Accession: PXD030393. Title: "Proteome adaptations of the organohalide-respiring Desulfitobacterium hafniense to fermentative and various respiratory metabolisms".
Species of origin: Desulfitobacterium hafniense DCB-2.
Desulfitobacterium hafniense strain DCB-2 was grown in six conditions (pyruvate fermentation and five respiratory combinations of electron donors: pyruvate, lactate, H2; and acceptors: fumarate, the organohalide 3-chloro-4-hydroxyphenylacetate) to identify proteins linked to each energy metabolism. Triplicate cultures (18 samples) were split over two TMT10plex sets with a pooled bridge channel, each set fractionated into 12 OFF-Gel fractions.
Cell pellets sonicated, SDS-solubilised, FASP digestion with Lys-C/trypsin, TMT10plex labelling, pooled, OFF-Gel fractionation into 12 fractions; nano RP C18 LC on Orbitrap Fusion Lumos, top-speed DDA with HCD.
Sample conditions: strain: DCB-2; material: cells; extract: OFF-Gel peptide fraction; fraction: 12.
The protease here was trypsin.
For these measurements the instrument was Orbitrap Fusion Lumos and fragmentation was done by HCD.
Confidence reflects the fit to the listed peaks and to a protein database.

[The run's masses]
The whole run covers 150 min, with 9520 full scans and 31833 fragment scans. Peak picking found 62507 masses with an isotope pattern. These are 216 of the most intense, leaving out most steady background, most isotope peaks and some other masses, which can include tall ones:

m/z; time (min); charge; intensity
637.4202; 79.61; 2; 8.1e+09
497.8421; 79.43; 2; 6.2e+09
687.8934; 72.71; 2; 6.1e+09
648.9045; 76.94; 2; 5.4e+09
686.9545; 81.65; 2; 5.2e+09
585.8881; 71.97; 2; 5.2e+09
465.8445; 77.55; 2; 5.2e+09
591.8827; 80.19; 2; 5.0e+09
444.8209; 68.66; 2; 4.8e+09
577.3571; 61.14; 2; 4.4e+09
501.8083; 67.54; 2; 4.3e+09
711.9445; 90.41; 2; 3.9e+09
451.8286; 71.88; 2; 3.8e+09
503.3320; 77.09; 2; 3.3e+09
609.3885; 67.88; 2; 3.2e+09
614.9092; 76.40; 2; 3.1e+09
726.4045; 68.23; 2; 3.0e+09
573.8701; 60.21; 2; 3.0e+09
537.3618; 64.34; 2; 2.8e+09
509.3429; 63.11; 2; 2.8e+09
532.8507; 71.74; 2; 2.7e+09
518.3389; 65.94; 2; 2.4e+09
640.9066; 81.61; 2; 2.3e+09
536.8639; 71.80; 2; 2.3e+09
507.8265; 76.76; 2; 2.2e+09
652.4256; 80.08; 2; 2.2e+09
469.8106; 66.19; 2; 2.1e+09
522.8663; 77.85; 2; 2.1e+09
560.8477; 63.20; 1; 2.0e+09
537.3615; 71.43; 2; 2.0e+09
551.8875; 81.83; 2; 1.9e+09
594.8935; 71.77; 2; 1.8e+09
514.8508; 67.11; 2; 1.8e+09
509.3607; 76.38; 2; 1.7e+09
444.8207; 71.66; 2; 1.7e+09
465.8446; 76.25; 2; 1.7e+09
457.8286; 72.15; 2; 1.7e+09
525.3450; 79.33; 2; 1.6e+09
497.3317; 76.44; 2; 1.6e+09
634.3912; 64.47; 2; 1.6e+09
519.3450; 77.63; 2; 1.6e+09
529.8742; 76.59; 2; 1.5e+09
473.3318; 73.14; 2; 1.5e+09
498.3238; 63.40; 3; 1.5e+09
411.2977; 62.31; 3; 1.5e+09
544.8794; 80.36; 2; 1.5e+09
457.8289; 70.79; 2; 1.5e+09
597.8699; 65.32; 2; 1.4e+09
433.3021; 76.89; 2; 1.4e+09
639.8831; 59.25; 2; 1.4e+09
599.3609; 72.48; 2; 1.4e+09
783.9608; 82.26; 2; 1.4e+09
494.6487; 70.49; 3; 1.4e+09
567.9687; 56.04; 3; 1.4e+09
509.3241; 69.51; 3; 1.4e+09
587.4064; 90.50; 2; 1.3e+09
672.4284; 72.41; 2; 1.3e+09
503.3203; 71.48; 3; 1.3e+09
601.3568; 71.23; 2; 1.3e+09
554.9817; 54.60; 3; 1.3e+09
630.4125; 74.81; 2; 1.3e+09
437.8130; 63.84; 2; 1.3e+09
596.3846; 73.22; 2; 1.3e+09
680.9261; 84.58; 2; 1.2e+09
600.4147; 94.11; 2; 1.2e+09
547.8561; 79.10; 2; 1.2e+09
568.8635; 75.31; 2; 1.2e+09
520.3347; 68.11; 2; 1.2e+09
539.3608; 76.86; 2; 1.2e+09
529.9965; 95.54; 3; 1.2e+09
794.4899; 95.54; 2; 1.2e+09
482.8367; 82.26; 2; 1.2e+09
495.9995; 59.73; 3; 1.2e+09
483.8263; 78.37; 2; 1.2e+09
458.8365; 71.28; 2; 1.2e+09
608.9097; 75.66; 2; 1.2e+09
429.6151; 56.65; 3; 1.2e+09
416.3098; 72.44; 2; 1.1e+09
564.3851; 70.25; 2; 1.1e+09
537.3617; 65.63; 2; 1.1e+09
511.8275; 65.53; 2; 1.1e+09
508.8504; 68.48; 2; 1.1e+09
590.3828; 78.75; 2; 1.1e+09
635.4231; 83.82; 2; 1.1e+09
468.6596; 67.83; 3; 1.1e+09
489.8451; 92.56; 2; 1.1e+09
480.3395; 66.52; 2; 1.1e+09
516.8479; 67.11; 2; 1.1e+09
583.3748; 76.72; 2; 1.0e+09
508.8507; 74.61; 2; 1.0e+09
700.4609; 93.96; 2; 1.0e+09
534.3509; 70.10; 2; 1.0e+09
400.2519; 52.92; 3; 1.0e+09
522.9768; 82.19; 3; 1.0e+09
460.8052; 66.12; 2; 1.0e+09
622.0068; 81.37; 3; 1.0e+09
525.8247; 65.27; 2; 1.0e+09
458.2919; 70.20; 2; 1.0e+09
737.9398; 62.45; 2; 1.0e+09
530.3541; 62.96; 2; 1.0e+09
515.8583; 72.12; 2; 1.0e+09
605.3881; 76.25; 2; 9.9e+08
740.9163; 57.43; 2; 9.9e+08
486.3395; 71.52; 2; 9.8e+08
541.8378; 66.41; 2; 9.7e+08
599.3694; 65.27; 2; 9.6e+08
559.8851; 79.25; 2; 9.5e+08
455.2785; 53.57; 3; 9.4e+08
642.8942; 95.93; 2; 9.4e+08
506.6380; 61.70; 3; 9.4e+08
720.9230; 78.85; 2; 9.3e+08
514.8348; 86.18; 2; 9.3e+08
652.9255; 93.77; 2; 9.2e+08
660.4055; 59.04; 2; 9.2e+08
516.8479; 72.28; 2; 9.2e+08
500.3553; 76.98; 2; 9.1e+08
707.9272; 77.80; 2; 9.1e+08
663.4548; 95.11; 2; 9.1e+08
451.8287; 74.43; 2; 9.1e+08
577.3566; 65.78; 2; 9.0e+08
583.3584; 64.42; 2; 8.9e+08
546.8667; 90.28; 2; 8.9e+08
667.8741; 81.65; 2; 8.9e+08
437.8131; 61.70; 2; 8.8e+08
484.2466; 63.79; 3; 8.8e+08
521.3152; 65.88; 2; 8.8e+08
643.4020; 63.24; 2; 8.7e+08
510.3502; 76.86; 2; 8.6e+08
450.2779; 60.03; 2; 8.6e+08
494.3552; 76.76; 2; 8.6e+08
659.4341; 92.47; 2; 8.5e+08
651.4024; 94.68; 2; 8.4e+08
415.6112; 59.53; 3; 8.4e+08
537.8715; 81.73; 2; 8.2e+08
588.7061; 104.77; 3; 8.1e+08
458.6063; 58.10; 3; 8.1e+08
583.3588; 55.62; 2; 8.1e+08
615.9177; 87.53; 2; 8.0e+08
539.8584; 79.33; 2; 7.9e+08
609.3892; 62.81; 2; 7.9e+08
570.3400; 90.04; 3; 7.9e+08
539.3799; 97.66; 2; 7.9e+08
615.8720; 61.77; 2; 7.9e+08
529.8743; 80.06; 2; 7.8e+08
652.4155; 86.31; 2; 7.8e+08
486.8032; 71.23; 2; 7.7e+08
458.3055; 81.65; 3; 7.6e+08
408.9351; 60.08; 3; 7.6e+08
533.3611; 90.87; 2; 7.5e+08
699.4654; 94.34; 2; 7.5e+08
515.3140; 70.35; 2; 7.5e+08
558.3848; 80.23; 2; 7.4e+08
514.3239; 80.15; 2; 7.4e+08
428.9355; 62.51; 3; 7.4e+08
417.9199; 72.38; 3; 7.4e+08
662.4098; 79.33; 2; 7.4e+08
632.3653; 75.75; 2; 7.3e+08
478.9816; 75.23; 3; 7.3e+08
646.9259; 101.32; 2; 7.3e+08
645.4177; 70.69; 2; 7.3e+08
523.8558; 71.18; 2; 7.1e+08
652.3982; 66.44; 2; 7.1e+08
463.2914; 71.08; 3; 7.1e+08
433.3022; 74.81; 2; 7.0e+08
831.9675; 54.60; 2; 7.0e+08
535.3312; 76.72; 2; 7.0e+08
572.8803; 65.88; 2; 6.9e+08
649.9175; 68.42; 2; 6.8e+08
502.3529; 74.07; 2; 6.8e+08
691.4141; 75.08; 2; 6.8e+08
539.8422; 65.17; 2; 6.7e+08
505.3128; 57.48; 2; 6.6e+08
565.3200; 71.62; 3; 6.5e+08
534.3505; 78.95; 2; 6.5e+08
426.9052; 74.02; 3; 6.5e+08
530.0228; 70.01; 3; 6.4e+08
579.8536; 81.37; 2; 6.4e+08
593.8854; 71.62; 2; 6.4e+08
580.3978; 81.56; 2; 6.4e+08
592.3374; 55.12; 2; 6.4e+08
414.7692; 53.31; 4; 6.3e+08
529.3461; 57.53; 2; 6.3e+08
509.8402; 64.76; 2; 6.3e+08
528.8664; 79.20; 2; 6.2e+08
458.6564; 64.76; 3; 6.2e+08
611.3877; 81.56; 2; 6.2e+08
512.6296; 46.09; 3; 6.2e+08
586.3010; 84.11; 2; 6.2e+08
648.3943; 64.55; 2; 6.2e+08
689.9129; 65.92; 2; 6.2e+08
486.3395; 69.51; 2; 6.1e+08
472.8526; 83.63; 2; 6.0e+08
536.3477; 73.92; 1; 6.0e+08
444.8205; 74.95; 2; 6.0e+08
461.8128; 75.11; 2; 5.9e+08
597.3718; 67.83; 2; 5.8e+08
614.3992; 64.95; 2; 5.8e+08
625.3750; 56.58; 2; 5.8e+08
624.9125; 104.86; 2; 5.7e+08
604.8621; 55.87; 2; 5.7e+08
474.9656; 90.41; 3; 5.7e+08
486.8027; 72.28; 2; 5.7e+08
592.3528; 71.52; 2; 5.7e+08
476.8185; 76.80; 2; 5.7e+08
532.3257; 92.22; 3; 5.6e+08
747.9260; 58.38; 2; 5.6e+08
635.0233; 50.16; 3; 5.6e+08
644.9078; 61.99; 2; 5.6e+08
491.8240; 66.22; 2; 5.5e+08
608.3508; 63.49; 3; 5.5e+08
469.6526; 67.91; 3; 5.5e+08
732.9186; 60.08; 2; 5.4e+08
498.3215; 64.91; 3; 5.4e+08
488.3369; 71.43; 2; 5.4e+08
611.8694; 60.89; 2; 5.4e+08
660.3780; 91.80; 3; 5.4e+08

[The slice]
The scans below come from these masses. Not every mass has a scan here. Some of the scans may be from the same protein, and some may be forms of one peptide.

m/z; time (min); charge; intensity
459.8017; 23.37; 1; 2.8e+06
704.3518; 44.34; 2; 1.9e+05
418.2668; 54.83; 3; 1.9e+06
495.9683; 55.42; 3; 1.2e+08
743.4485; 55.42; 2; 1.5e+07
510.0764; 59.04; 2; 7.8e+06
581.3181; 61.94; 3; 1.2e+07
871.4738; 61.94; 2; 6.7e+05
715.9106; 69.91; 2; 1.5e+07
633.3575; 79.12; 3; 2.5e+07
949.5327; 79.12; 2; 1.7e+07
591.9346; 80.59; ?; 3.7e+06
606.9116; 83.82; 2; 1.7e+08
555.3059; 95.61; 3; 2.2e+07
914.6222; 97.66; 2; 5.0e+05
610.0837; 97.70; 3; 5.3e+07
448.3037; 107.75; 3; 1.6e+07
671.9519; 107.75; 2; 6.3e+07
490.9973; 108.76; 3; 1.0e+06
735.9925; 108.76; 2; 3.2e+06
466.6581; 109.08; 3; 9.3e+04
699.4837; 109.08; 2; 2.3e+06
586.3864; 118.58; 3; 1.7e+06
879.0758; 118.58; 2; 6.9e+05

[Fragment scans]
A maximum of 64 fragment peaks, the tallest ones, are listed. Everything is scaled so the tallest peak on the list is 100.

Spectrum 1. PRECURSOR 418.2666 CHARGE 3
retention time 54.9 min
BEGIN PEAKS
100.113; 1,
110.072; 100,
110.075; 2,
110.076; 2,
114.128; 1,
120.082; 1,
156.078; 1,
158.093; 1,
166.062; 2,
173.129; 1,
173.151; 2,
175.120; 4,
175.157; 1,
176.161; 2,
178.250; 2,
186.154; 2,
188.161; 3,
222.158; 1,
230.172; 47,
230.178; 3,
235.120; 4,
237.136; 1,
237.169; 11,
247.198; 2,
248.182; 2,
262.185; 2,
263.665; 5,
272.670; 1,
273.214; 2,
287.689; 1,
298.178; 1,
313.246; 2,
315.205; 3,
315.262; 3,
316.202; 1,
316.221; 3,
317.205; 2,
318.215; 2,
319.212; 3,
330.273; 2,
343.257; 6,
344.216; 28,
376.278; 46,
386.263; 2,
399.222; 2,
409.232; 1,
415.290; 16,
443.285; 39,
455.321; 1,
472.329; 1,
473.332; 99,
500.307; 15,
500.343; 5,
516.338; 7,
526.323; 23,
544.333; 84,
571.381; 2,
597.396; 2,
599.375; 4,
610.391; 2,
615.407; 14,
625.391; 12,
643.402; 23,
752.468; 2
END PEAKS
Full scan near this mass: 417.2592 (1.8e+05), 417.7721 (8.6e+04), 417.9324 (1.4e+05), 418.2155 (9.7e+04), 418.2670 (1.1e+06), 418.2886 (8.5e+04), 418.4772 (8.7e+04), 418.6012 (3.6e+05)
Leading candidate: (+229.16)-NVTVHPK(+229.16)
Chance of being right: 0.99
Next best: none close
Identified fragments: {"376.278": "y(1)", "473.332": "y(2)", "237.169": "y(2)++", "610.391": "y(3)", "344.216": "b(1)", "443.285": "b(2)", "544.333": "b(3)", "643.402": "b(4)", "455.321": "y(2)-H2O", "526.323": "b(3)-H2O", "625.391": "b(4)-H2O", "316.221": "a(1)", "415.290": "a(2)", "516.338": "a(3)", "615.407": "a(4)", "235.120": "internal-HP", "237.136": "internal-VH", "110.072": "imm H", "230.172": "cleaved tag"}

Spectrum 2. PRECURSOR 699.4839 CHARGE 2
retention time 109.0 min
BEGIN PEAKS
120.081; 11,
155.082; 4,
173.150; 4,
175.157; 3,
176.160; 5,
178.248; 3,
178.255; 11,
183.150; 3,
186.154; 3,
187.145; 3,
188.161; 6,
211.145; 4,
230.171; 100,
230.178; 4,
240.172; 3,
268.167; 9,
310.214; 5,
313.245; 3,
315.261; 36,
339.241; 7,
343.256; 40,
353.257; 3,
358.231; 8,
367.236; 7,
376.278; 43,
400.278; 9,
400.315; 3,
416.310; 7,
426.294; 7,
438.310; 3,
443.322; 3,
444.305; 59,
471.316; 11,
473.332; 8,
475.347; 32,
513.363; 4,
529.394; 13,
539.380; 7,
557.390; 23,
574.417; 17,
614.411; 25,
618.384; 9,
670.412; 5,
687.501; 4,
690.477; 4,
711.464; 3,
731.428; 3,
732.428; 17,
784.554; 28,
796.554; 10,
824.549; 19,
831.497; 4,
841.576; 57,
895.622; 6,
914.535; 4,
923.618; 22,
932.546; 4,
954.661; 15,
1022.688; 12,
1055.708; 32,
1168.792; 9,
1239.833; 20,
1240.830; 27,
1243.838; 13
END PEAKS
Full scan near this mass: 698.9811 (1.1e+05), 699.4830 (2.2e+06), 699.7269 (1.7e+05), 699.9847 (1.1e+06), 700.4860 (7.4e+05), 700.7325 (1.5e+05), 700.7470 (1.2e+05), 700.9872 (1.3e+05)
Leading candidate: (+229.16)-ITIGPLVVK(+229.16)
Chance of being right: 0.99
Next best: none close
Identified fragments: {"376.278": "y(1)", "475.347": "y(2)", "574.417": "y(3)", "687.501": "y(4)", "784.554": "y(5)", "841.576": "y(6)", "954.661": "y(7)", "1055.708": "y(8)", "343.256": "b(1)", "444.305": "b(2)", "557.390": "b(3)", "614.411": "b(4)", "711.464": "b(5)", "824.549": "b(6)", "923.618": "b(7)", "1022.688": "b(8)", "426.294": "b(2)-H2O", "539.380": "b(3)-H2O", "315.261": "a(1)", "416.310": "a(2)", "529.394": "a(3)", "796.554": "a(6)", "895.622": "a(7)", "690.477": "precursor-H2O++", "155.082": "internal-GP", "183.150": "internal-PL-CO", "211.145": "internal-PL", "268.167": "internal-IGP", "310.214": "internal-PLV", "367.236": "internal-GPLV", "230.171": "cleaved tag"}

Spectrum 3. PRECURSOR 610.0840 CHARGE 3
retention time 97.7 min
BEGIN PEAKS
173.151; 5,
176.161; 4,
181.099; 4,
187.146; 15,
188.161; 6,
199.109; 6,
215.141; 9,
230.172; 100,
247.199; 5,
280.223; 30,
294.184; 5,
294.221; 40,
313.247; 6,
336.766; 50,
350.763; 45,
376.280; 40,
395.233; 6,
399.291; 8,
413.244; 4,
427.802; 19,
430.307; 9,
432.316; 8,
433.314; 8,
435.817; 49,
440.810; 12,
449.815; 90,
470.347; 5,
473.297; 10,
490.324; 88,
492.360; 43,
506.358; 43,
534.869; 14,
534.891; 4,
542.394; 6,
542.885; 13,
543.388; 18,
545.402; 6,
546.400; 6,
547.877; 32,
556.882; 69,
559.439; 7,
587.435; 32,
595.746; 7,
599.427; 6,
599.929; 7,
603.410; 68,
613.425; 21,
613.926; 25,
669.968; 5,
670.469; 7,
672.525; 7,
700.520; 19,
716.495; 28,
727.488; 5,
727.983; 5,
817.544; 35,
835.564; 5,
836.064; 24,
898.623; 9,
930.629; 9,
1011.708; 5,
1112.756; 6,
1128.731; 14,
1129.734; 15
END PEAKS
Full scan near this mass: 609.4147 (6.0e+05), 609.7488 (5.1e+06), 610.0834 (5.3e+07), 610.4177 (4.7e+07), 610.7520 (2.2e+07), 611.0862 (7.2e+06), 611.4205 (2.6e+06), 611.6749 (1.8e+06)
Leading candidate: (+229.16)-K(+229.16)LPTITLLNK(+229.16)
Chance of being right: 0.99
Next best: none close
Identified fragments: {"376.280": "y(1)", "490.324": "y(2)", "603.410": "y(3)", "716.495": "y(4)", "817.544": "y(5)", "930.629": "y(6)", "1128.731": "y(8)", "587.435": "b(1)", "294.221": "b(1)++", "700.520": "b(2)", "350.763": "b(2)++", "399.291": "b(3)++", "898.623": "b(4)", "449.815": "b(4)++", "1011.708": "b(5)", "506.358": "b(5)++", "1112.756": "b(6)", "556.882": "b(6)++", "613.425": "b(7)++", "669.968": "b(8)++", "473.297": "y(2)-NH3", "440.810": "b(4)-H2O++", "547.877": "b(6)-H2O++", "559.439": "a(1)", "672.525": "a(2)", "181.099": "internal-PT-H2O", "187.146": "internal-TI-CO", "199.109": "internal-PT", "215.141": "internal-TI", "413.244": "internal-PTIT", "230.172": "cleaved tag", "613.926": "b(7)++ M+1", "670.469": "b(8)++ M+1", "1129.734": "y(8) M+1"}

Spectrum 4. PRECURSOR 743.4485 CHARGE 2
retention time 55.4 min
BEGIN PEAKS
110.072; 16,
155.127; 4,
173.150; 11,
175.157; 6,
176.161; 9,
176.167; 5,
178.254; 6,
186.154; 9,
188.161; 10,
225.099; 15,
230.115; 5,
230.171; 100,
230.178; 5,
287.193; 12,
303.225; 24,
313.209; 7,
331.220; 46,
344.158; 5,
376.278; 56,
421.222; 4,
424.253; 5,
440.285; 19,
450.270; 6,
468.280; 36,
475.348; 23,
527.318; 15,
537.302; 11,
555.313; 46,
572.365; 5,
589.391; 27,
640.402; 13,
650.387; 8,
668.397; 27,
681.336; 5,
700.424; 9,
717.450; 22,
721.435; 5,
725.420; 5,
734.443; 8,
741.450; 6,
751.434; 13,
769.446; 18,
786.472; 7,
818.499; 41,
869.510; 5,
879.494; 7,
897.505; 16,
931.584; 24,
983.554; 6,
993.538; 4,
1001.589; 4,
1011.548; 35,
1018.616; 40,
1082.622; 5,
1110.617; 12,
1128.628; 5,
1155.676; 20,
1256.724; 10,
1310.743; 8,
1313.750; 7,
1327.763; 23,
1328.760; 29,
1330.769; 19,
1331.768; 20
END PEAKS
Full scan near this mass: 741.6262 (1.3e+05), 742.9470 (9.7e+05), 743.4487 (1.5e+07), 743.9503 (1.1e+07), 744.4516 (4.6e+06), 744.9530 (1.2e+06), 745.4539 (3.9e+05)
Leading candidate: (+229.16)-THSLTQNVK(+229.16)
Chance of being right: 0.99
Next best: none close
Identified fragments: {"376.278": "y(1)", "475.348": "y(2)", "589.391": "y(3)", "717.450": "y(4)", "818.499": "y(5)", "931.584": "y(6)", "1018.616": "y(7)", "1155.676": "y(8)", "331.220": "b(1)", "468.280": "b(2)", "555.313": "b(3)", "668.397": "b(4)", "769.446": "b(5)", "897.505": "b(6)", "1011.548": "b(7)", "1110.617": "b(8)", "572.365": "y(3)-NH3", "700.424": "y(4)-NH3", "1001.589": "y(7)-NH3", "450.270": "b(2)-H2O", "537.302": "b(3)-H2O", "650.387": "b(4)-H2O", "751.434": "b(5)-H2O", "879.494": "b(6)-H2O", "993.538": "b(7)-H2O", "303.225": "a(1)", "440.285": "a(2)", "527.318": "a(3)", "640.402": "a(4)", "741.450": "a(5)", "869.510": "a(6)", "983.554": "a(7)", "1082.622": "a(8)", "734.443": "precursor-H2O++", "225.099": "internal-HS", "230.115": "internal-TQ", "344.158": "internal-TQN", "110.072": "imm H", "230.171": "cleaved tag"}

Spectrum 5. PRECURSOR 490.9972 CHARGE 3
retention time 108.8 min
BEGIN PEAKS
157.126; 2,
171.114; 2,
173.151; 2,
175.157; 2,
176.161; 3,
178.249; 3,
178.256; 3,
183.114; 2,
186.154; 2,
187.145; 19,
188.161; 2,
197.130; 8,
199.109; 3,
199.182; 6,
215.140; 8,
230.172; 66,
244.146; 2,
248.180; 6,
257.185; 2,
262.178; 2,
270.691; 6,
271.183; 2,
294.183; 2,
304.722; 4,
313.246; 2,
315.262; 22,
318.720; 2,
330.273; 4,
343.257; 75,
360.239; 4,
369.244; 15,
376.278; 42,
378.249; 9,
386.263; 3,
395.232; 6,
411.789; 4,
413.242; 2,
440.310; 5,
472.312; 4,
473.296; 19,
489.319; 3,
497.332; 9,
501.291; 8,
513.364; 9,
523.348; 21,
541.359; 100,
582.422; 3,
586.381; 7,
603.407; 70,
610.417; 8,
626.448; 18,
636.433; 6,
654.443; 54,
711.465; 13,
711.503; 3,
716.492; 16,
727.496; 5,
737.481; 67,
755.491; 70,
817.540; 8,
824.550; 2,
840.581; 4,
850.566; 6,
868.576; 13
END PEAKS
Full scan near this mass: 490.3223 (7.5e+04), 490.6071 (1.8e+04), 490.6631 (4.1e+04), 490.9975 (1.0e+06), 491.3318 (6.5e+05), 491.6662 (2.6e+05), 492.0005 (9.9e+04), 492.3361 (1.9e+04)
Against scan 3, this peptide measures about 357.26 Da lighter. Recurring here: that scan's y(1), y(3), y(4) and y(5). Moved by the same mass: that scan's b(2) to 343.257 (b(1) here), b(4) to 541.359 (b(3) here), b(5) to 654.443 (b(4) here), b(6) to 755.491 (b(5) here).
Leading candidate: (+229.16)-LPTITLLNK(+229.16)
Chance of being right: 0.99
Next best: none close
Identified fragments: {"376.278": "y(1)", "603.407": "y(3)", "716.492": "y(4)", "817.540": "y(5)", "343.257": "b(1)", "440.310": "b(2)", "541.359": "b(3)", "654.443": "b(4)", "755.491": "b(5)", "868.576": "b(6)", "472.312": "y(2)-H2O", "473.296": "y(2)-NH3", "586.381": "y(3)-NH3", "523.348": "b(3)-H2O", "636.433": "b(4)-H2O", "737.481": "b(5)-H2O", "850.566": "b(6)-H2O", "315.262": "a(1)", "513.364": "a(3)", "626.448": "a(4)", "727.496": "a(5)", "840.581": "a(6)", "171.114": "internal-PT-CO", "187.145": "internal-TI-CO", "197.130": "internal-TI-H2O", "199.109": "internal-PT", "215.140": "internal-TI", "413.242": "internal-PTIT", "230.172": "cleaved tag"}

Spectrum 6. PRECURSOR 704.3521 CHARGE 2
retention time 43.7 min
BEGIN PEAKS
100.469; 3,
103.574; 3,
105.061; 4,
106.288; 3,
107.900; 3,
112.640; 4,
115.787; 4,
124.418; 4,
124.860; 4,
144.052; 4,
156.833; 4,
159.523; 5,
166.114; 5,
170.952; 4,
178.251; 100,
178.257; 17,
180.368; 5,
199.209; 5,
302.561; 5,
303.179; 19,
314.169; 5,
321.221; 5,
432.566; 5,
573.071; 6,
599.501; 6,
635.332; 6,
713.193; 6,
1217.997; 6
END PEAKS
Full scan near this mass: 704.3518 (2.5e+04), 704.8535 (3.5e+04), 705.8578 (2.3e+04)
Leading candidate: not identified

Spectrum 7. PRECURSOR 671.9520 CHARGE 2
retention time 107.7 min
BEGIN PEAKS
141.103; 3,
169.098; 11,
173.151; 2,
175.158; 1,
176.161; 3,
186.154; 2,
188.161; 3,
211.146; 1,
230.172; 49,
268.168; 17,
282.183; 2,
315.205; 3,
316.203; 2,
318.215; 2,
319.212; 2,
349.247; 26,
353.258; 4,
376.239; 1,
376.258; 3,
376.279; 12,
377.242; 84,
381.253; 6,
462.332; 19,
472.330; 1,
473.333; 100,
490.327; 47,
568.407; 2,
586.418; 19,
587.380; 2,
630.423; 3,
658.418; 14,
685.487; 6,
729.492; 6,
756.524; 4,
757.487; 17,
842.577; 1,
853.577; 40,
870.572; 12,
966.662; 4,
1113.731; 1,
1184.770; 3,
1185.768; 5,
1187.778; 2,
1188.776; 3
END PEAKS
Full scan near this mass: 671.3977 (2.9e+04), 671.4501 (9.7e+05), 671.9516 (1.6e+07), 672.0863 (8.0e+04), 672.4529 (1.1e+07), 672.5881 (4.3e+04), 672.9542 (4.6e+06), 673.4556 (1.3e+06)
Leading candidate: (+229.16)-FIPAVLPK(+229.16)
Chance of being right: 0.99
Next best: none close
Identified fragments: {"376.279": "y(1)", "473.333": "y(2)", "586.418": "y(3)", "685.487": "y(4)", "756.524": "y(5)", "853.577": "y(6)", "966.662": "y(7)", "377.242": "b(1)", "490.327": "b(2)", "587.380": "b(3)", "658.418": "b(4)", "757.487": "b(5)", "870.572": "b(6)", "568.407": "y(3)-H2O", "349.247": "a(1)", "462.332": "a(2)", "630.423": "a(4)", "729.492": "a(5)", "842.577": "a(6)", "141.103": "internal-PA-CO", "169.098": "internal-PA", "211.146": "internal-IP", "268.168": "internal-PAV", "282.183": "internal-IPA", "381.253": "internal-IPAV", "230.172": "cleaved tag"}

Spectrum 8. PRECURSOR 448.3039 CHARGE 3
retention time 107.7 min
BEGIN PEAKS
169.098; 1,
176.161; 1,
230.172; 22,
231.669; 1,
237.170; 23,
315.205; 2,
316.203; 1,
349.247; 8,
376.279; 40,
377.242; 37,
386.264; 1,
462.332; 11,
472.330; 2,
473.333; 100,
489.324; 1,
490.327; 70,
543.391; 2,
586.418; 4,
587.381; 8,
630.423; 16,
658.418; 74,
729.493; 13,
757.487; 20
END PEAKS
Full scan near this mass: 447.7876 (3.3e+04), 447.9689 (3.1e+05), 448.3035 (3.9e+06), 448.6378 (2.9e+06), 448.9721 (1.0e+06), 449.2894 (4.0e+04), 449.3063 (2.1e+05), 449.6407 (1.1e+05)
The same neutral mass as scan 7, in a different charge state and at about the same time. Recurring here: that scan's b(1), b(2), b(3), b(4), b(5), y(1), y(2) and y(3).
Leading candidate: (+229.16)-FIPAVLPK(+229.16)
Chance of being right: 0.99
Next best: none close
Identified fragments: {"376.279": "y(1)", "473.333": "y(2)", "237.170": "y(2)++", "586.418": "y(3)", "377.242": "b(1)", "490.327": "b(2)", "587.381": "b(3)", "658.418": "b(4)", "757.487": "b(5)", "349.247": "a(1)", "462.332": "a(2)", "630.423": "a(4)", "729.493": "a(5)", "169.098": "internal-PA", "230.172": "cleaved tag"}

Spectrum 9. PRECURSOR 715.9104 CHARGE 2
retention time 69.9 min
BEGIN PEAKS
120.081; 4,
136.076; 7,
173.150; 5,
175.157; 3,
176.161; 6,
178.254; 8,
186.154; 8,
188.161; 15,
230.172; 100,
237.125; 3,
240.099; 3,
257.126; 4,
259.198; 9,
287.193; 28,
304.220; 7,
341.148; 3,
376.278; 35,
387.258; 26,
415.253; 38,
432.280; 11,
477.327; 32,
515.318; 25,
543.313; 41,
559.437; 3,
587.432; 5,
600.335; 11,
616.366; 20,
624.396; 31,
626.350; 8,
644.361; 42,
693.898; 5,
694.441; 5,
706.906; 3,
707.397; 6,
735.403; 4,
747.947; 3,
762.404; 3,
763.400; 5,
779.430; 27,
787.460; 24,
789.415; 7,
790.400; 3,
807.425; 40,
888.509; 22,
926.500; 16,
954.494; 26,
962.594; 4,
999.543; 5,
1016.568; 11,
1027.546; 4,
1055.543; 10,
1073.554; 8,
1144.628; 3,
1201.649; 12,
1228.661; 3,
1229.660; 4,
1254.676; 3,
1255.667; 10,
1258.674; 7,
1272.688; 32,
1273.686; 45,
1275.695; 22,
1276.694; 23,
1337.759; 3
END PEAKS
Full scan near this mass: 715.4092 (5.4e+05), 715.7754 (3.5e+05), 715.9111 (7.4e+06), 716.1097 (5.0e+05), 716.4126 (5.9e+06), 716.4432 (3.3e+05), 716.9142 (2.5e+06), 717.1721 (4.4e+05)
Leading candidate: (+229.16)-GQQTYFTK(+229.16)
Chance of being right: 0.99
Next best: none close
Identified fragments: {"376.278": "y(1)", "477.327": "y(2)", "624.396": "y(3)", "787.460": "y(4)", "888.509": "y(5)", "1016.568": "y(6)", "1144.628": "y(7)", "287.193": "b(1)", "415.253": "b(2)", "543.313": "b(3)", "644.361": "b(4)", "807.425": "b(5)", "954.494": "b(6)", "1055.543": "b(7)", "999.543": "y(6)-NH3", "626.350": "b(4)-H2O", "789.415": "b(5)-H2O", "790.400": "b(5)-NH3", "259.198": "a(1)", "387.258": "a(2)", "515.318": "a(3)", "616.366": "a(4)", "779.430": "a(5)", "926.500": "a(6)", "1027.546": "a(7)", "706.906": "precursor-H2O++", "707.397": "precursor-NH3++", "257.126": "internal-QQ", "120.081": "imm F", "136.076": "imm Y", "230.172": "cleaved tag"}

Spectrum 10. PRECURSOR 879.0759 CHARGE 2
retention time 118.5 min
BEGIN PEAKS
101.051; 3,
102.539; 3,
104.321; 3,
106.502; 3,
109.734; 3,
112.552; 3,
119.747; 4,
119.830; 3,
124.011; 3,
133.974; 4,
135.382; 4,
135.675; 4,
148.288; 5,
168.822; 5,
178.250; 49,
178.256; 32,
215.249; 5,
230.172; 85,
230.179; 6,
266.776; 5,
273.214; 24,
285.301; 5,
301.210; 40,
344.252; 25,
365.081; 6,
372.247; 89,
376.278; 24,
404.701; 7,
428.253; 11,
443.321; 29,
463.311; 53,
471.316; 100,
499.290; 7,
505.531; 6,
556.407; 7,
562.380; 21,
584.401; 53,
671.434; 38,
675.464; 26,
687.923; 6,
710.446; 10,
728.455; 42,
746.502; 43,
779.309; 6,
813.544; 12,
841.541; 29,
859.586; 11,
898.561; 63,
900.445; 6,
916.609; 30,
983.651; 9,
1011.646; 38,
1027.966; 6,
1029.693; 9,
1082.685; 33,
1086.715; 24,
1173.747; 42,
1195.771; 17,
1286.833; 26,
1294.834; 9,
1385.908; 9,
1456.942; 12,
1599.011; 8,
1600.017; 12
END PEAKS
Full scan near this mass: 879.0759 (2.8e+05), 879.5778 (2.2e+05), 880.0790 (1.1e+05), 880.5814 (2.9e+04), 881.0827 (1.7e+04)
Leading candidate: (+229.16)-AAVLSGLGIALVSK(+229.16)
Chance of being right: 0.99
Next best: none close
Identified fragments: {"376.278": "y(1)", "463.311": "y(2)", "562.380": "y(3)", "675.464": "y(4)", "746.502": "y(5)", "859.586": "y(6)", "916.609": "y(7)", "1029.693": "y(8)", "1086.715": "y(9)", "1173.747": "y(10)", "1286.833": "y(11)", "1385.908": "y(12)", "1456.942": "y(13)", "301.210": "b(1)", "372.247": "b(2)", "471.316": "b(3)", "584.401": "b(4)", "671.434": "b(5)", "728.455": "b(6)", "841.541": "b(7)", "898.561": "b(8)", "1011.646": "b(9)", "1082.685": "b(10)", "1195.771": "b(11)", "1294.834": "b(12)", "710.446": "b(6)-H2O", "273.214": "a(1)", "344.252": "a(2)", "443.321": "a(3)", "556.407": "a(4)", "813.544": "a(7)", "983.651": "a(9)", "230.172": "cleaved tag"}

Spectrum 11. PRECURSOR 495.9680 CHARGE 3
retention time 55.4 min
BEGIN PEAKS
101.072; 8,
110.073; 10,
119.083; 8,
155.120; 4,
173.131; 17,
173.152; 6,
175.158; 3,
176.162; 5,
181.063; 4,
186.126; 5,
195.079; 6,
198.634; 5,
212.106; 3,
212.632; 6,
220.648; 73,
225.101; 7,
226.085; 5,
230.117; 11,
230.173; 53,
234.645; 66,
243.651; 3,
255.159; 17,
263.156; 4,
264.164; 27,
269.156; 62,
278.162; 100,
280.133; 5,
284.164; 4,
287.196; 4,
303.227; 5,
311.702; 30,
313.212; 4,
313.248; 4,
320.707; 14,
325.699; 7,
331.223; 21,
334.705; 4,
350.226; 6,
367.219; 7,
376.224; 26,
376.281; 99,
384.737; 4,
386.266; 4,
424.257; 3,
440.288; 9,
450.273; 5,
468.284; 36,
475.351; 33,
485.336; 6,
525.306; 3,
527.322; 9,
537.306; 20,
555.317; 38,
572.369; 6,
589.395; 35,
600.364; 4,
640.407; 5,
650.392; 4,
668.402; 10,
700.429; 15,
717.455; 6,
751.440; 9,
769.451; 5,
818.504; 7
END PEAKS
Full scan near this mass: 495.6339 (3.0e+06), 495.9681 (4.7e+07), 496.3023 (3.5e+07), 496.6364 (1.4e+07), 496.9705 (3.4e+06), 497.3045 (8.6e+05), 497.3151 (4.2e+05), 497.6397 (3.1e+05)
Same neutral mass as scan 4, in a different charge state and at about the same time. Shared peaks include scan 4's b(3), b(4), b(5), y(1), y(2), y(3), y(4) and y(5).
Leading candidate: (+229.16)-THSLTQNVK(+229.16)
Chance of being right: 0.99
Next best: none close
Identified fragments: {"376.281": "y(1)", "475.351": "y(2)", "589.395": "y(3)", "717.455": "y(4)", "818.504": "y(5)", "331.223": "b(1)", "468.284": "b(2)", "234.645": "b(2)++", "555.317": "b(3)", "278.162": "b(3)++", "668.402": "b(4)", "334.705": "b(4)++", "769.451": "b(5)", "572.369": "y(3)-NH3", "700.429": "y(4)-NH3", "450.273": "b(2)-H2O", "537.306": "b(3)-H2O", "269.156": "b(3)-H2O++", "650.392": "b(4)-H2O", "325.699": "b(4)-H2O++", "751.440": "b(5)-H2O", "376.224": "b(5)-H2O++", "303.227": "a(1)", "440.288": "a(2)", "527.322": "a(3)", "640.407": "a(4)", "212.106": "internal-TQ-H2O", "225.101": "internal-HS", "230.117": "internal-TQ", "101.072": "imm Q", "110.073": "imm H", "230.173": "cleaved tag"}

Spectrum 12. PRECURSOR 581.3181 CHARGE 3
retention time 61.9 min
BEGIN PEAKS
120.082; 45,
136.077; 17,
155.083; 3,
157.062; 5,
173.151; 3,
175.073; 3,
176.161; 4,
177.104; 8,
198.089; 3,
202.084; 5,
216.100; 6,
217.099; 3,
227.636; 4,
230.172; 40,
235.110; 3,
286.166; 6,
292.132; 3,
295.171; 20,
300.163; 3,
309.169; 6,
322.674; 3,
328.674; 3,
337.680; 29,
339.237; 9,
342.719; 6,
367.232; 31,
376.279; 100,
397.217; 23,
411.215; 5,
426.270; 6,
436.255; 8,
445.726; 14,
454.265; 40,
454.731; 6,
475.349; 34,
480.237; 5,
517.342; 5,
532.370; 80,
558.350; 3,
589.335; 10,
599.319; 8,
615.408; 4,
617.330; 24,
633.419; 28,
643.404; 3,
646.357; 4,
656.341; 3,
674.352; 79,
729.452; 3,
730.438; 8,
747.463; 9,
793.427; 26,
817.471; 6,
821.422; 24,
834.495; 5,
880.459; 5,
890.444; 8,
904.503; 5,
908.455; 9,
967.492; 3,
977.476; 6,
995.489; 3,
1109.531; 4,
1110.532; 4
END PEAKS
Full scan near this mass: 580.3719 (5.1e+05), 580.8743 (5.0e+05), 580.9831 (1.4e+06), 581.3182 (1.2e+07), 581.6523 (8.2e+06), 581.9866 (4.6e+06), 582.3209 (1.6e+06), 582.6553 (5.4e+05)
Leading candidate: (+229.16)-HSYGFSSNTGVK(+229.16)
Chance of being right: 0.99
Next best: none close
Identified fragments: {"376.279": "y(1)", "475.349": "y(2)", "532.370": "y(3)", "633.419": "y(4)", "747.463": "y(5)", "834.495": "y(6)", "367.232": "b(1)", "454.265": "b(2)", "227.636": "b(2)++", "617.330": "b(3)", "309.169": "b(3)++", "674.352": "b(4)", "337.680": "b(4)++", "821.422": "b(5)", "411.215": "b(5)++", "908.455": "b(6)", "454.731": "b(6)++", "995.489": "b(7)", "1109.531": "b(8)", "615.408": "y(4)-H2O", "729.452": "y(5)-H2O", "730.438": "y(5)-NH3", "817.471": "y(6)-NH3", "904.503": "y(7)-NH3", "436.255": "b(2)-H2O", "599.319": "b(3)-H2O", "300.163": "b(3)-H2O++", "656.341": "b(4)-H2O", "328.674": "b(4)-H2O++", "890.444": "b(6)-H2O", "445.726": "b(6)-H2O++", "977.476": "b(7)-H2O", "339.237": "a(1)", "426.270": "a(2)", "589.335": "a(3)", "646.357": "a(4)", "793.427": "a(5)", "880.459": "a(6)", "967.492": "a(7)", "157.062": "internal-SS-H2O", "175.073": "internal-SS", "198.089": "internal-NT-H2O", "202.084": "internal-SN", "216.100": "internal-NT", "217.099": "internal-FS-H2O", "235.110": "internal-FS", "292.132": "internal-GFS", "120.082": "imm F", "136.077": "imm Y", "230.172": "cleaved tag", "1110.532": "b(8) M+1"}

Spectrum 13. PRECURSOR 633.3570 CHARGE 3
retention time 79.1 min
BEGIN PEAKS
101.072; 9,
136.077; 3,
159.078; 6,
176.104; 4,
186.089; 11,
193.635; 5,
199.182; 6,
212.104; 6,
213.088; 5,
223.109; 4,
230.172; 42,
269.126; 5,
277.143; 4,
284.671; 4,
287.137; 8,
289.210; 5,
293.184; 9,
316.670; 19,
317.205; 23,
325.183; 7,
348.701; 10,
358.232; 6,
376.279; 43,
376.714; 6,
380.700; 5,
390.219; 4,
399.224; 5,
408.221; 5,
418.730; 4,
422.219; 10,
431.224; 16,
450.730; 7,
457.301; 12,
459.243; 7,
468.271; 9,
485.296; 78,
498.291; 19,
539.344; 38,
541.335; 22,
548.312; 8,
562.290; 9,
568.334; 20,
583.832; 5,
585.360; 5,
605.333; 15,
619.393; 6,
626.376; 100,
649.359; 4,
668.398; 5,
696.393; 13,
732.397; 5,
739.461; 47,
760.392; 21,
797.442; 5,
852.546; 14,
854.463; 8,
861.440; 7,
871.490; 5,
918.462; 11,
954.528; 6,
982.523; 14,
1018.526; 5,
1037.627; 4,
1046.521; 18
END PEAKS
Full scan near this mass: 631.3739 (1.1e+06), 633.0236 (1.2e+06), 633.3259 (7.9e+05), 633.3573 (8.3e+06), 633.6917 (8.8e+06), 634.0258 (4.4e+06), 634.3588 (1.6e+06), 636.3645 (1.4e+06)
Leading candidate: (+229.16)-SPAM(+15.99)QTGQLISYK(+229.16)
Chance of being right: 0.99
Next best: none close
Identified fragments: {"376.279": "y(1)", "539.344": "y(2)", "626.376": "y(3)", "739.461": "y(4)", "852.546": "y(5)", "1037.627": "y(7)", "317.205": "b(1)", "485.296": "b(3)", "760.392": "b(5)", "861.440": "b(6)", "918.462": "b(7)", "1046.521": "b(8)", "568.334": "b(4)-CH4SO", "696.393": "b(5)-CH4SO", "797.442": "b(6)-CH4SO", "854.463": "b(7)-CH4SO", "982.523": "b(8)-CH4SO", "289.210": "a(1)", "457.301": "a(3)", "732.397": "a(5)", "1018.526": "a(8)", "159.078": "internal-TG", "186.089": "internal-GQ", "269.126": "internal-QTG-H2O", "287.137": "internal-QTG", "101.072": "imm Q", "136.077": "imm Y", "230.172": "cleaved tag"}

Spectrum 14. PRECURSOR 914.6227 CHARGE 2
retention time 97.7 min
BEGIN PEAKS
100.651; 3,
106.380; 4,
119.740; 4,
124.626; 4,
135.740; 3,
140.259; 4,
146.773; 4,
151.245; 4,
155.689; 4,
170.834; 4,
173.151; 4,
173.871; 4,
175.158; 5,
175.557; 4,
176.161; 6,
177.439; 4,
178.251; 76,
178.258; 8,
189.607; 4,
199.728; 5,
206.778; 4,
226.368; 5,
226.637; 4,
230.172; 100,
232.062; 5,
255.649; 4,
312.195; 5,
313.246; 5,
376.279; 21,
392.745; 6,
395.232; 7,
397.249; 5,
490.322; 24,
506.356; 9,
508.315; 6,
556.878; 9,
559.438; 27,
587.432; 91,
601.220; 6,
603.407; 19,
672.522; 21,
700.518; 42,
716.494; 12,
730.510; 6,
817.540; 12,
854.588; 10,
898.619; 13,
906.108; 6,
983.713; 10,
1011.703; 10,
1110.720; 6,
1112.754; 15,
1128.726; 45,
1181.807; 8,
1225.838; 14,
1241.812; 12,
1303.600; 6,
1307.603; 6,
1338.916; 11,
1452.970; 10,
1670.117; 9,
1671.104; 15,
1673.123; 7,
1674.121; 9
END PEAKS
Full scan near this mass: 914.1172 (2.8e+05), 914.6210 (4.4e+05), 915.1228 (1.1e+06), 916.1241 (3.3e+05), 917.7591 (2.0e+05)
The same neutral mass as scan 3, at another charge and at about the same time. Recurring here: that scan's b(6), b(6)++, y(1), y(2), y(3), y(4), y(5) and y(8).
Leading candidate: (+229.16)-K(+229.16)LPTITLLNK(+229.16)
Chance of being right: 0.99
Next best: none close
Identified fragments: {"376.279": "y(1)", "490.322": "y(2)", "603.407": "y(3)", "716.494": "y(4)", "817.540": "y(5)", "1128.726": "y(8)", "1241.812": "y(9)", "587.432": "b(1)", "700.518": "b(2)", "898.619": "b(4)", "1011.703": "b(5)", "506.356": "b(5)++", "1112.754": "b(6)", "556.878": "b(6)++", "1225.838": "b(7)", "1338.916": "b(8)", "1452.970": "b(9)", "1110.720": "y(8)-H2O", "559.438": "a(1)", "672.522": "a(2)", "983.713": "a(5)", "906.108": "precursor-NH3++", "312.195": "internal-LPT", "230.172": "cleaved tag"}

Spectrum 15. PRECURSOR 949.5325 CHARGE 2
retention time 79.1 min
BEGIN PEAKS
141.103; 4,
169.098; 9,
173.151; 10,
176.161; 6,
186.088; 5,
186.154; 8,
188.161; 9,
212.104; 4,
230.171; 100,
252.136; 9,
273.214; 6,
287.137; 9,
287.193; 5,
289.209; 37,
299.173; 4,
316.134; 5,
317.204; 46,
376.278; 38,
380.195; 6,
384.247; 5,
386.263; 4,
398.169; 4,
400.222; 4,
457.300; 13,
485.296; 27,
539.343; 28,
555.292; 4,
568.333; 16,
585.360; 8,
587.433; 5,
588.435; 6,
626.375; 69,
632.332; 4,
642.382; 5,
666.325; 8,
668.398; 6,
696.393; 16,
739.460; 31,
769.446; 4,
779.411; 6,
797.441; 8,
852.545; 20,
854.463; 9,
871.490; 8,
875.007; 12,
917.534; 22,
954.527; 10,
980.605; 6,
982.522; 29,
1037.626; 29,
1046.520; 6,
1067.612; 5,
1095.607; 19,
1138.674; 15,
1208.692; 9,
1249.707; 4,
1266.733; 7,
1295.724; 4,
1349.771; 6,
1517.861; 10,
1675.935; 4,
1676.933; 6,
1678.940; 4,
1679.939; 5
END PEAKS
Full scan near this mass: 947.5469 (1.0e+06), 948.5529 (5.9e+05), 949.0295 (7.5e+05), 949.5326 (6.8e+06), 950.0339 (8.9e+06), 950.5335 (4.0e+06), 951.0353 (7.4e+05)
The same neutral mass as scan 13, at another charge and at about the same time. Recurring here: that scan's b(3), b(8), y(1), y(2), y(3), y(4), y(5) and y(7).
Leading candidate: (+229.16)-SPAM(+15.99)QTGQLISYK(+229.16)
Chance of being right: 0.99
Next best: none close
Identified fragments: {"376.278": "y(1)", "539.343": "y(2)", "626.375": "y(3)", "739.460": "y(4)", "852.545": "y(5)", "980.605": "y(6)", "1037.626": "y(7)", "1138.674": "y(8)", "1266.733": "y(9)", "317.204": "b(1)", "485.296": "b(3)", "632.332": "b(4)", "1046.520": "b(8)", "1249.707": "y(9)-NH3", "1349.771": "y(10)-CH4SO", "1517.861": "y(12)-CH4SO", "568.333": "b(4)-CH4SO", "696.393": "b(5)-CH4SO", "797.441": "b(6)-CH4SO", "854.463": "b(7)-CH4SO", "982.522": "b(8)-CH4SO", "1095.607": "b(9)-CH4SO", "1208.692": "b(10)-CH4SO", "1295.724": "b(11)-CH4SO", "289.209": "a(1)", "386.263": "a(2)", "457.300": "a(3)", "917.534": "precursor-CH4SO++", "141.103": "internal-PA-CO", "169.098": "internal-PA", "186.088": "internal-GQ", "287.137": "internal-QTG", "299.173": "internal-GQL", "316.134": "internal-PAM(+15.99)", "400.222": "internal-TGQL", "230.171": "cleaved tag"}

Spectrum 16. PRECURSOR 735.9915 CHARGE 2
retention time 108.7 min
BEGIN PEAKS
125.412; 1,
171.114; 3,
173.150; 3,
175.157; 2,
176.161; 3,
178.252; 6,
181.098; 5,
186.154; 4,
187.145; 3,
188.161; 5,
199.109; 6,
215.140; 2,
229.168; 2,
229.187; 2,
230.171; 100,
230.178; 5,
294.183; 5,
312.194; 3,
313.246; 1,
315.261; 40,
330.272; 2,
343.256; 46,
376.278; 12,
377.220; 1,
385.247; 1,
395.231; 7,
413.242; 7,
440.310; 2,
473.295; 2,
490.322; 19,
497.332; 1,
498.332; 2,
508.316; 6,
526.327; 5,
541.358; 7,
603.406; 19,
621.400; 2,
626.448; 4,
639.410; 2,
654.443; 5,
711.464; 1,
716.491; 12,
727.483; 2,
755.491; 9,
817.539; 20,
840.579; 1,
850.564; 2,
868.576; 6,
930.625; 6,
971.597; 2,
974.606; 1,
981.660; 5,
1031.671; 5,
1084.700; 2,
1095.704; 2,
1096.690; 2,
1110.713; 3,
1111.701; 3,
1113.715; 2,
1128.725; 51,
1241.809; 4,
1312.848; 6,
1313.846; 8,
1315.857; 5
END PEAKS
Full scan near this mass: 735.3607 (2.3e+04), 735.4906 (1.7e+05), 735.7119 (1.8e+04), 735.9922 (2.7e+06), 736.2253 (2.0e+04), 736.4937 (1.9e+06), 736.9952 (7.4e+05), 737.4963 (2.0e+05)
Same neutral mass as scan 5, at another charge and at about the same time. Shared peaks include scan 5's b(3), b(4), b(5), b(6), y(1), y(3), y(4) and y(5).
Leading candidate: (+229.16)-LPTITLLNK(+229.16)
Chance of being right: 0.99
Next best: none close
Identified fragments: {"376.278": "y(1)", "490.322": "y(2)", "603.406": "y(3)", "716.491": "y(4)", "817.539": "y(5)", "930.625": "y(6)", "1031.671": "y(7)", "1128.725": "y(8)", "343.256": "b(1)", "440.310": "b(2)", "541.358": "b(3)", "654.443": "b(4)", "755.491": "b(5)", "868.576": "b(6)", "981.660": "b(7)", "1095.704": "b(8)", "473.295": "y(2)-NH3", "1110.713": "y(8)-H2O", "1111.701": "y(8)-NH3", "850.564": "b(6)-H2O", "315.261": "a(1)", "626.448": "a(4)", "840.579": "a(6)", "727.483": "precursor-NH3++", "171.114": "internal-PT-CO", "181.098": "internal-PT-H2O", "187.145": "internal-TI-CO", "199.109": "internal-PT", "215.140": "internal-TI", "294.183": "internal-PTI-H2O", "312.194": "internal-PTI", "413.242": "internal-PTIT", "526.327": "internal-PTITL", "639.410": "internal-PTITLL", "230.171": "cleaved tag"}

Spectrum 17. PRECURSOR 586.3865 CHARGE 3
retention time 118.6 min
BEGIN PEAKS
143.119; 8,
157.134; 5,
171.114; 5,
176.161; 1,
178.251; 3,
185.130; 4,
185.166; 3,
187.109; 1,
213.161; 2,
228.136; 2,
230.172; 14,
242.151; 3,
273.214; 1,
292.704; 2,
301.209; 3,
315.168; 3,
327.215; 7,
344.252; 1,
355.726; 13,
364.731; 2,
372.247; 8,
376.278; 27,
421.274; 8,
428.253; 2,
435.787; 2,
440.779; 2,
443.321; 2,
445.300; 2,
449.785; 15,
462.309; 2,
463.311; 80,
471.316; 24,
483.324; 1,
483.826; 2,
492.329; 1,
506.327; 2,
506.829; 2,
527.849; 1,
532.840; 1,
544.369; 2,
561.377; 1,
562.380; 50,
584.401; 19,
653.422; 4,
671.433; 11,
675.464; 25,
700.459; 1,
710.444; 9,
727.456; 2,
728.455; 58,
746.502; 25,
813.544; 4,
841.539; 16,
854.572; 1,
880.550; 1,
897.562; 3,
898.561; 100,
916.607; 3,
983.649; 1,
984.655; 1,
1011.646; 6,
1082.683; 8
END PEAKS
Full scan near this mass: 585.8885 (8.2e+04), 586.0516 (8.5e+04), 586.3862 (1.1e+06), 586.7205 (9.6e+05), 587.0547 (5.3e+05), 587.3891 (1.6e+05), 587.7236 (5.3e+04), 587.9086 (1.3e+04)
Same neutral mass as scan 10, at another charge and at about the same time. The peaks in common include that scan's b(9), b(10), y(1), y(2), y(3), y(4), y(5) and y(7).
Leading candidate: (+229.16)-AAVLSGLGIALVSK(+229.16)
Chance of being right: 0.99
Next best: none close
Identified fragments: {"376.278": "y(1)", "463.311": "y(2)", "562.380": "y(3)", "675.464": "y(4)", "746.502": "y(5)", "916.607": "y(7)", "301.209": "b(1)", "372.247": "b(2)", "471.316": "b(3)", "584.401": "b(4)", "671.433": "b(5)", "728.455": "b(6)", "841.539": "b(7)", "898.561": "b(8)", "1011.646": "b(9)", "1082.683": "b(10)", "445.300": "y(2)-H2O", "544.369": "y(3)-H2O", "653.422": "b(5)-H2O", "710.444": "b(6)-H2O", "880.550": "b(8)-H2O", "273.214": "a(1)", "344.252": "a(2)", "443.321": "a(3)", "700.459": "a(6)", "813.544": "a(7)", "983.649": "a(9)", "143.119": "internal-AV-CO", "157.134": "internal-IA-CO", "171.114": "internal-AV", "185.130": "internal-IA", "185.166": "internal-VL-CO", "187.109": "internal-VS", "213.161": "internal-VL", "228.136": "internal-GLG", "242.151": "internal-GIA", "315.168": "internal-SGLG", "230.172": "cleaved tag", "984.655": "a(9) M+1"}

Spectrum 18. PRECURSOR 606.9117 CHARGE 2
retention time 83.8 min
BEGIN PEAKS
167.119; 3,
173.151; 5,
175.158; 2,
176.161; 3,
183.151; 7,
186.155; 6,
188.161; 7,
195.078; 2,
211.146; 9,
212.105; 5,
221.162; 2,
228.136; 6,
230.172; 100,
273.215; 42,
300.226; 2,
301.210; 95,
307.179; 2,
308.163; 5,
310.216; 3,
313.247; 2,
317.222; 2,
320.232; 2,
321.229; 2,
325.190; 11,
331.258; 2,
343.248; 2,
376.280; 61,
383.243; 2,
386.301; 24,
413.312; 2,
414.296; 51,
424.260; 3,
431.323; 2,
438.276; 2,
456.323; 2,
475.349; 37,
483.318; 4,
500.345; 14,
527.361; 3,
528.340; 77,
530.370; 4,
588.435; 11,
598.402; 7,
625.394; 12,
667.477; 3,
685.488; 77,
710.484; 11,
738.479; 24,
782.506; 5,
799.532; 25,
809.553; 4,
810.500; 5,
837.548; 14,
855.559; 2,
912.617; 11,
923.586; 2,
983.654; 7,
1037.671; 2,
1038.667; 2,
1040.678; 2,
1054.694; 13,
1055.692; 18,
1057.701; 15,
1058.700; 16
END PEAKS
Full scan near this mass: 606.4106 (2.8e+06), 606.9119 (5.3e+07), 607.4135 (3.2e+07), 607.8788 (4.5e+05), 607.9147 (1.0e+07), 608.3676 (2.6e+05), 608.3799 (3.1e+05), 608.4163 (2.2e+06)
Leading candidate: (+229.16)-AINPLVK(+229.16)
Chance of being right: 0.99
Next best: none close
Identified fragments: {"376.280": "y(1)", "475.349": "y(2)", "588.435": "y(3)", "685.488": "y(4)", "343.248": "y(4)++", "799.532": "y(5)", "912.617": "y(6)", "301.210": "b(1)", "414.296": "b(2)", "528.340": "b(3)", "625.394": "b(4)", "738.479": "b(5)", "837.548": "b(6)", "667.477": "y(4)-H2O", "782.506": "y(5)-NH3", "273.215": "a(1)", "386.301": "a(2)", "500.345": "a(3)", "710.484": "a(5)", "809.553": "a(6)", "598.402": "precursor-NH3++", "183.151": "internal-PL-CO", "211.146": "internal-PL", "212.105": "internal-NP", "228.136": "internal-IN", "310.216": "internal-PLV", "325.190": "internal-INP", "424.260": "internal-NPLV", "438.276": "internal-INPL", "230.172": "cleaved tag"}

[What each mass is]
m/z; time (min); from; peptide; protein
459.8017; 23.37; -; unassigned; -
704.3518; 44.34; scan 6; unassigned; -
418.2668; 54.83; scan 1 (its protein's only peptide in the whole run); (+229.16)-NVTVHPK(+229.16); Transcriptional regulator, AraC family (B8FSY0) (rests on one peptide)
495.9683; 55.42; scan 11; (+229.16)-THSLTQNVK(+229.16); RNAP delta factor (B8FZ88)
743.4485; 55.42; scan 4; (+229.16)-THSLTQNVK(+229.16); RNAP delta factor (B8FZ88)
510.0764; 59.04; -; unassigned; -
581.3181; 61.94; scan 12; (+229.16)-HSYGFSSNTGVK(+229.16); Transcriptional regulator, LysR family (B8G0Z2)
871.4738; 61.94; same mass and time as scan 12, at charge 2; (+229.16)-HSYGFSSNTGVK(+229.16); Transcriptional regulator, LysR family (B8G0Z2)
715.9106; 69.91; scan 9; (+229.16)-GQQTYFTK(+229.16); Transcriptional regulator, LysR family (B8G0Z2)
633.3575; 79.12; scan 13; (+229.16)-SPAM(+15.99)QTGQLISYK(+229.16); DUF3786 domain-containing protein (B8FRH7)
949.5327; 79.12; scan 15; (+229.16)-SPAM(+15.99)QTGQLISYK(+229.16); DUF3786 domain-containing protein (B8FRH7)
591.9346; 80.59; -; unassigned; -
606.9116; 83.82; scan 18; (+229.16)-AINPLVK(+229.16); DUF3786 domain-containing protein (B8FRH7)
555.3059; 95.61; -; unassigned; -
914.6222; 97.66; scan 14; (+229.16)-K(+229.16)LPTITLLNK(+229.16); RNAP delta factor (B8FZ88)
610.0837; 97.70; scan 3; (+229.16)-K(+229.16)LPTITLLNK(+229.16); RNAP delta factor (B8FZ88)
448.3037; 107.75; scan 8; (+229.16)-FIPAVLPK(+229.16); rpe
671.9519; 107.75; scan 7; (+229.16)-FIPAVLPK(+229.16); rpe
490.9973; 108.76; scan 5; (+229.16)-LPTITLLNK(+229.16); RNAP delta factor (B8FZ88)
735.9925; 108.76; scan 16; (+229.16)-LPTITLLNK(+229.16); RNAP delta factor (B8FZ88)
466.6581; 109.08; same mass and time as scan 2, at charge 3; (+229.16)-ITIGPLVVK(+229.16); rpe
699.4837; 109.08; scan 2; (+229.16)-ITIGPLVVK(+229.16); rpe
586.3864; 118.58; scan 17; (+229.16)-AAVLSGLGIALVSK(+229.16); Transcriptional regulator, LysR family (B8G0Z2)
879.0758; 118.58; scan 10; (+229.16)-AAVLSGLGIALVSK(+229.16); Transcriptional regulator, LysR family (B8G0Z2)

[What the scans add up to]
- Scans 2, 7 and 8: 2 peptides of Ribulose-phosphate 3-epimerase (rpe, B8FS70). These scans cover residues 44-52 and 147-154 of its 224 residues.
- Scans 3, 4, 5, 11, 14 and 16: 3 peptides of RNAP delta factor (Dhaf_4845, B8FZ88). These scans cover residues 8-16 and 90-99 of its 145 residues.
- Scans 9, 10, 12 and 17: 3 peptides of Transcriptional regulator, LysR family (Dhaf_1148, B8G0Z2). These scans cover residues 217-242 and 275-282 of its 303 residues.
- Scans 13, 15 and 18: 2 peptides of DUF3786 domain-containing protein (Dhaf_3721, B8FRH7). These scans cover residues 79-91 and 107-113 of its 200 residues.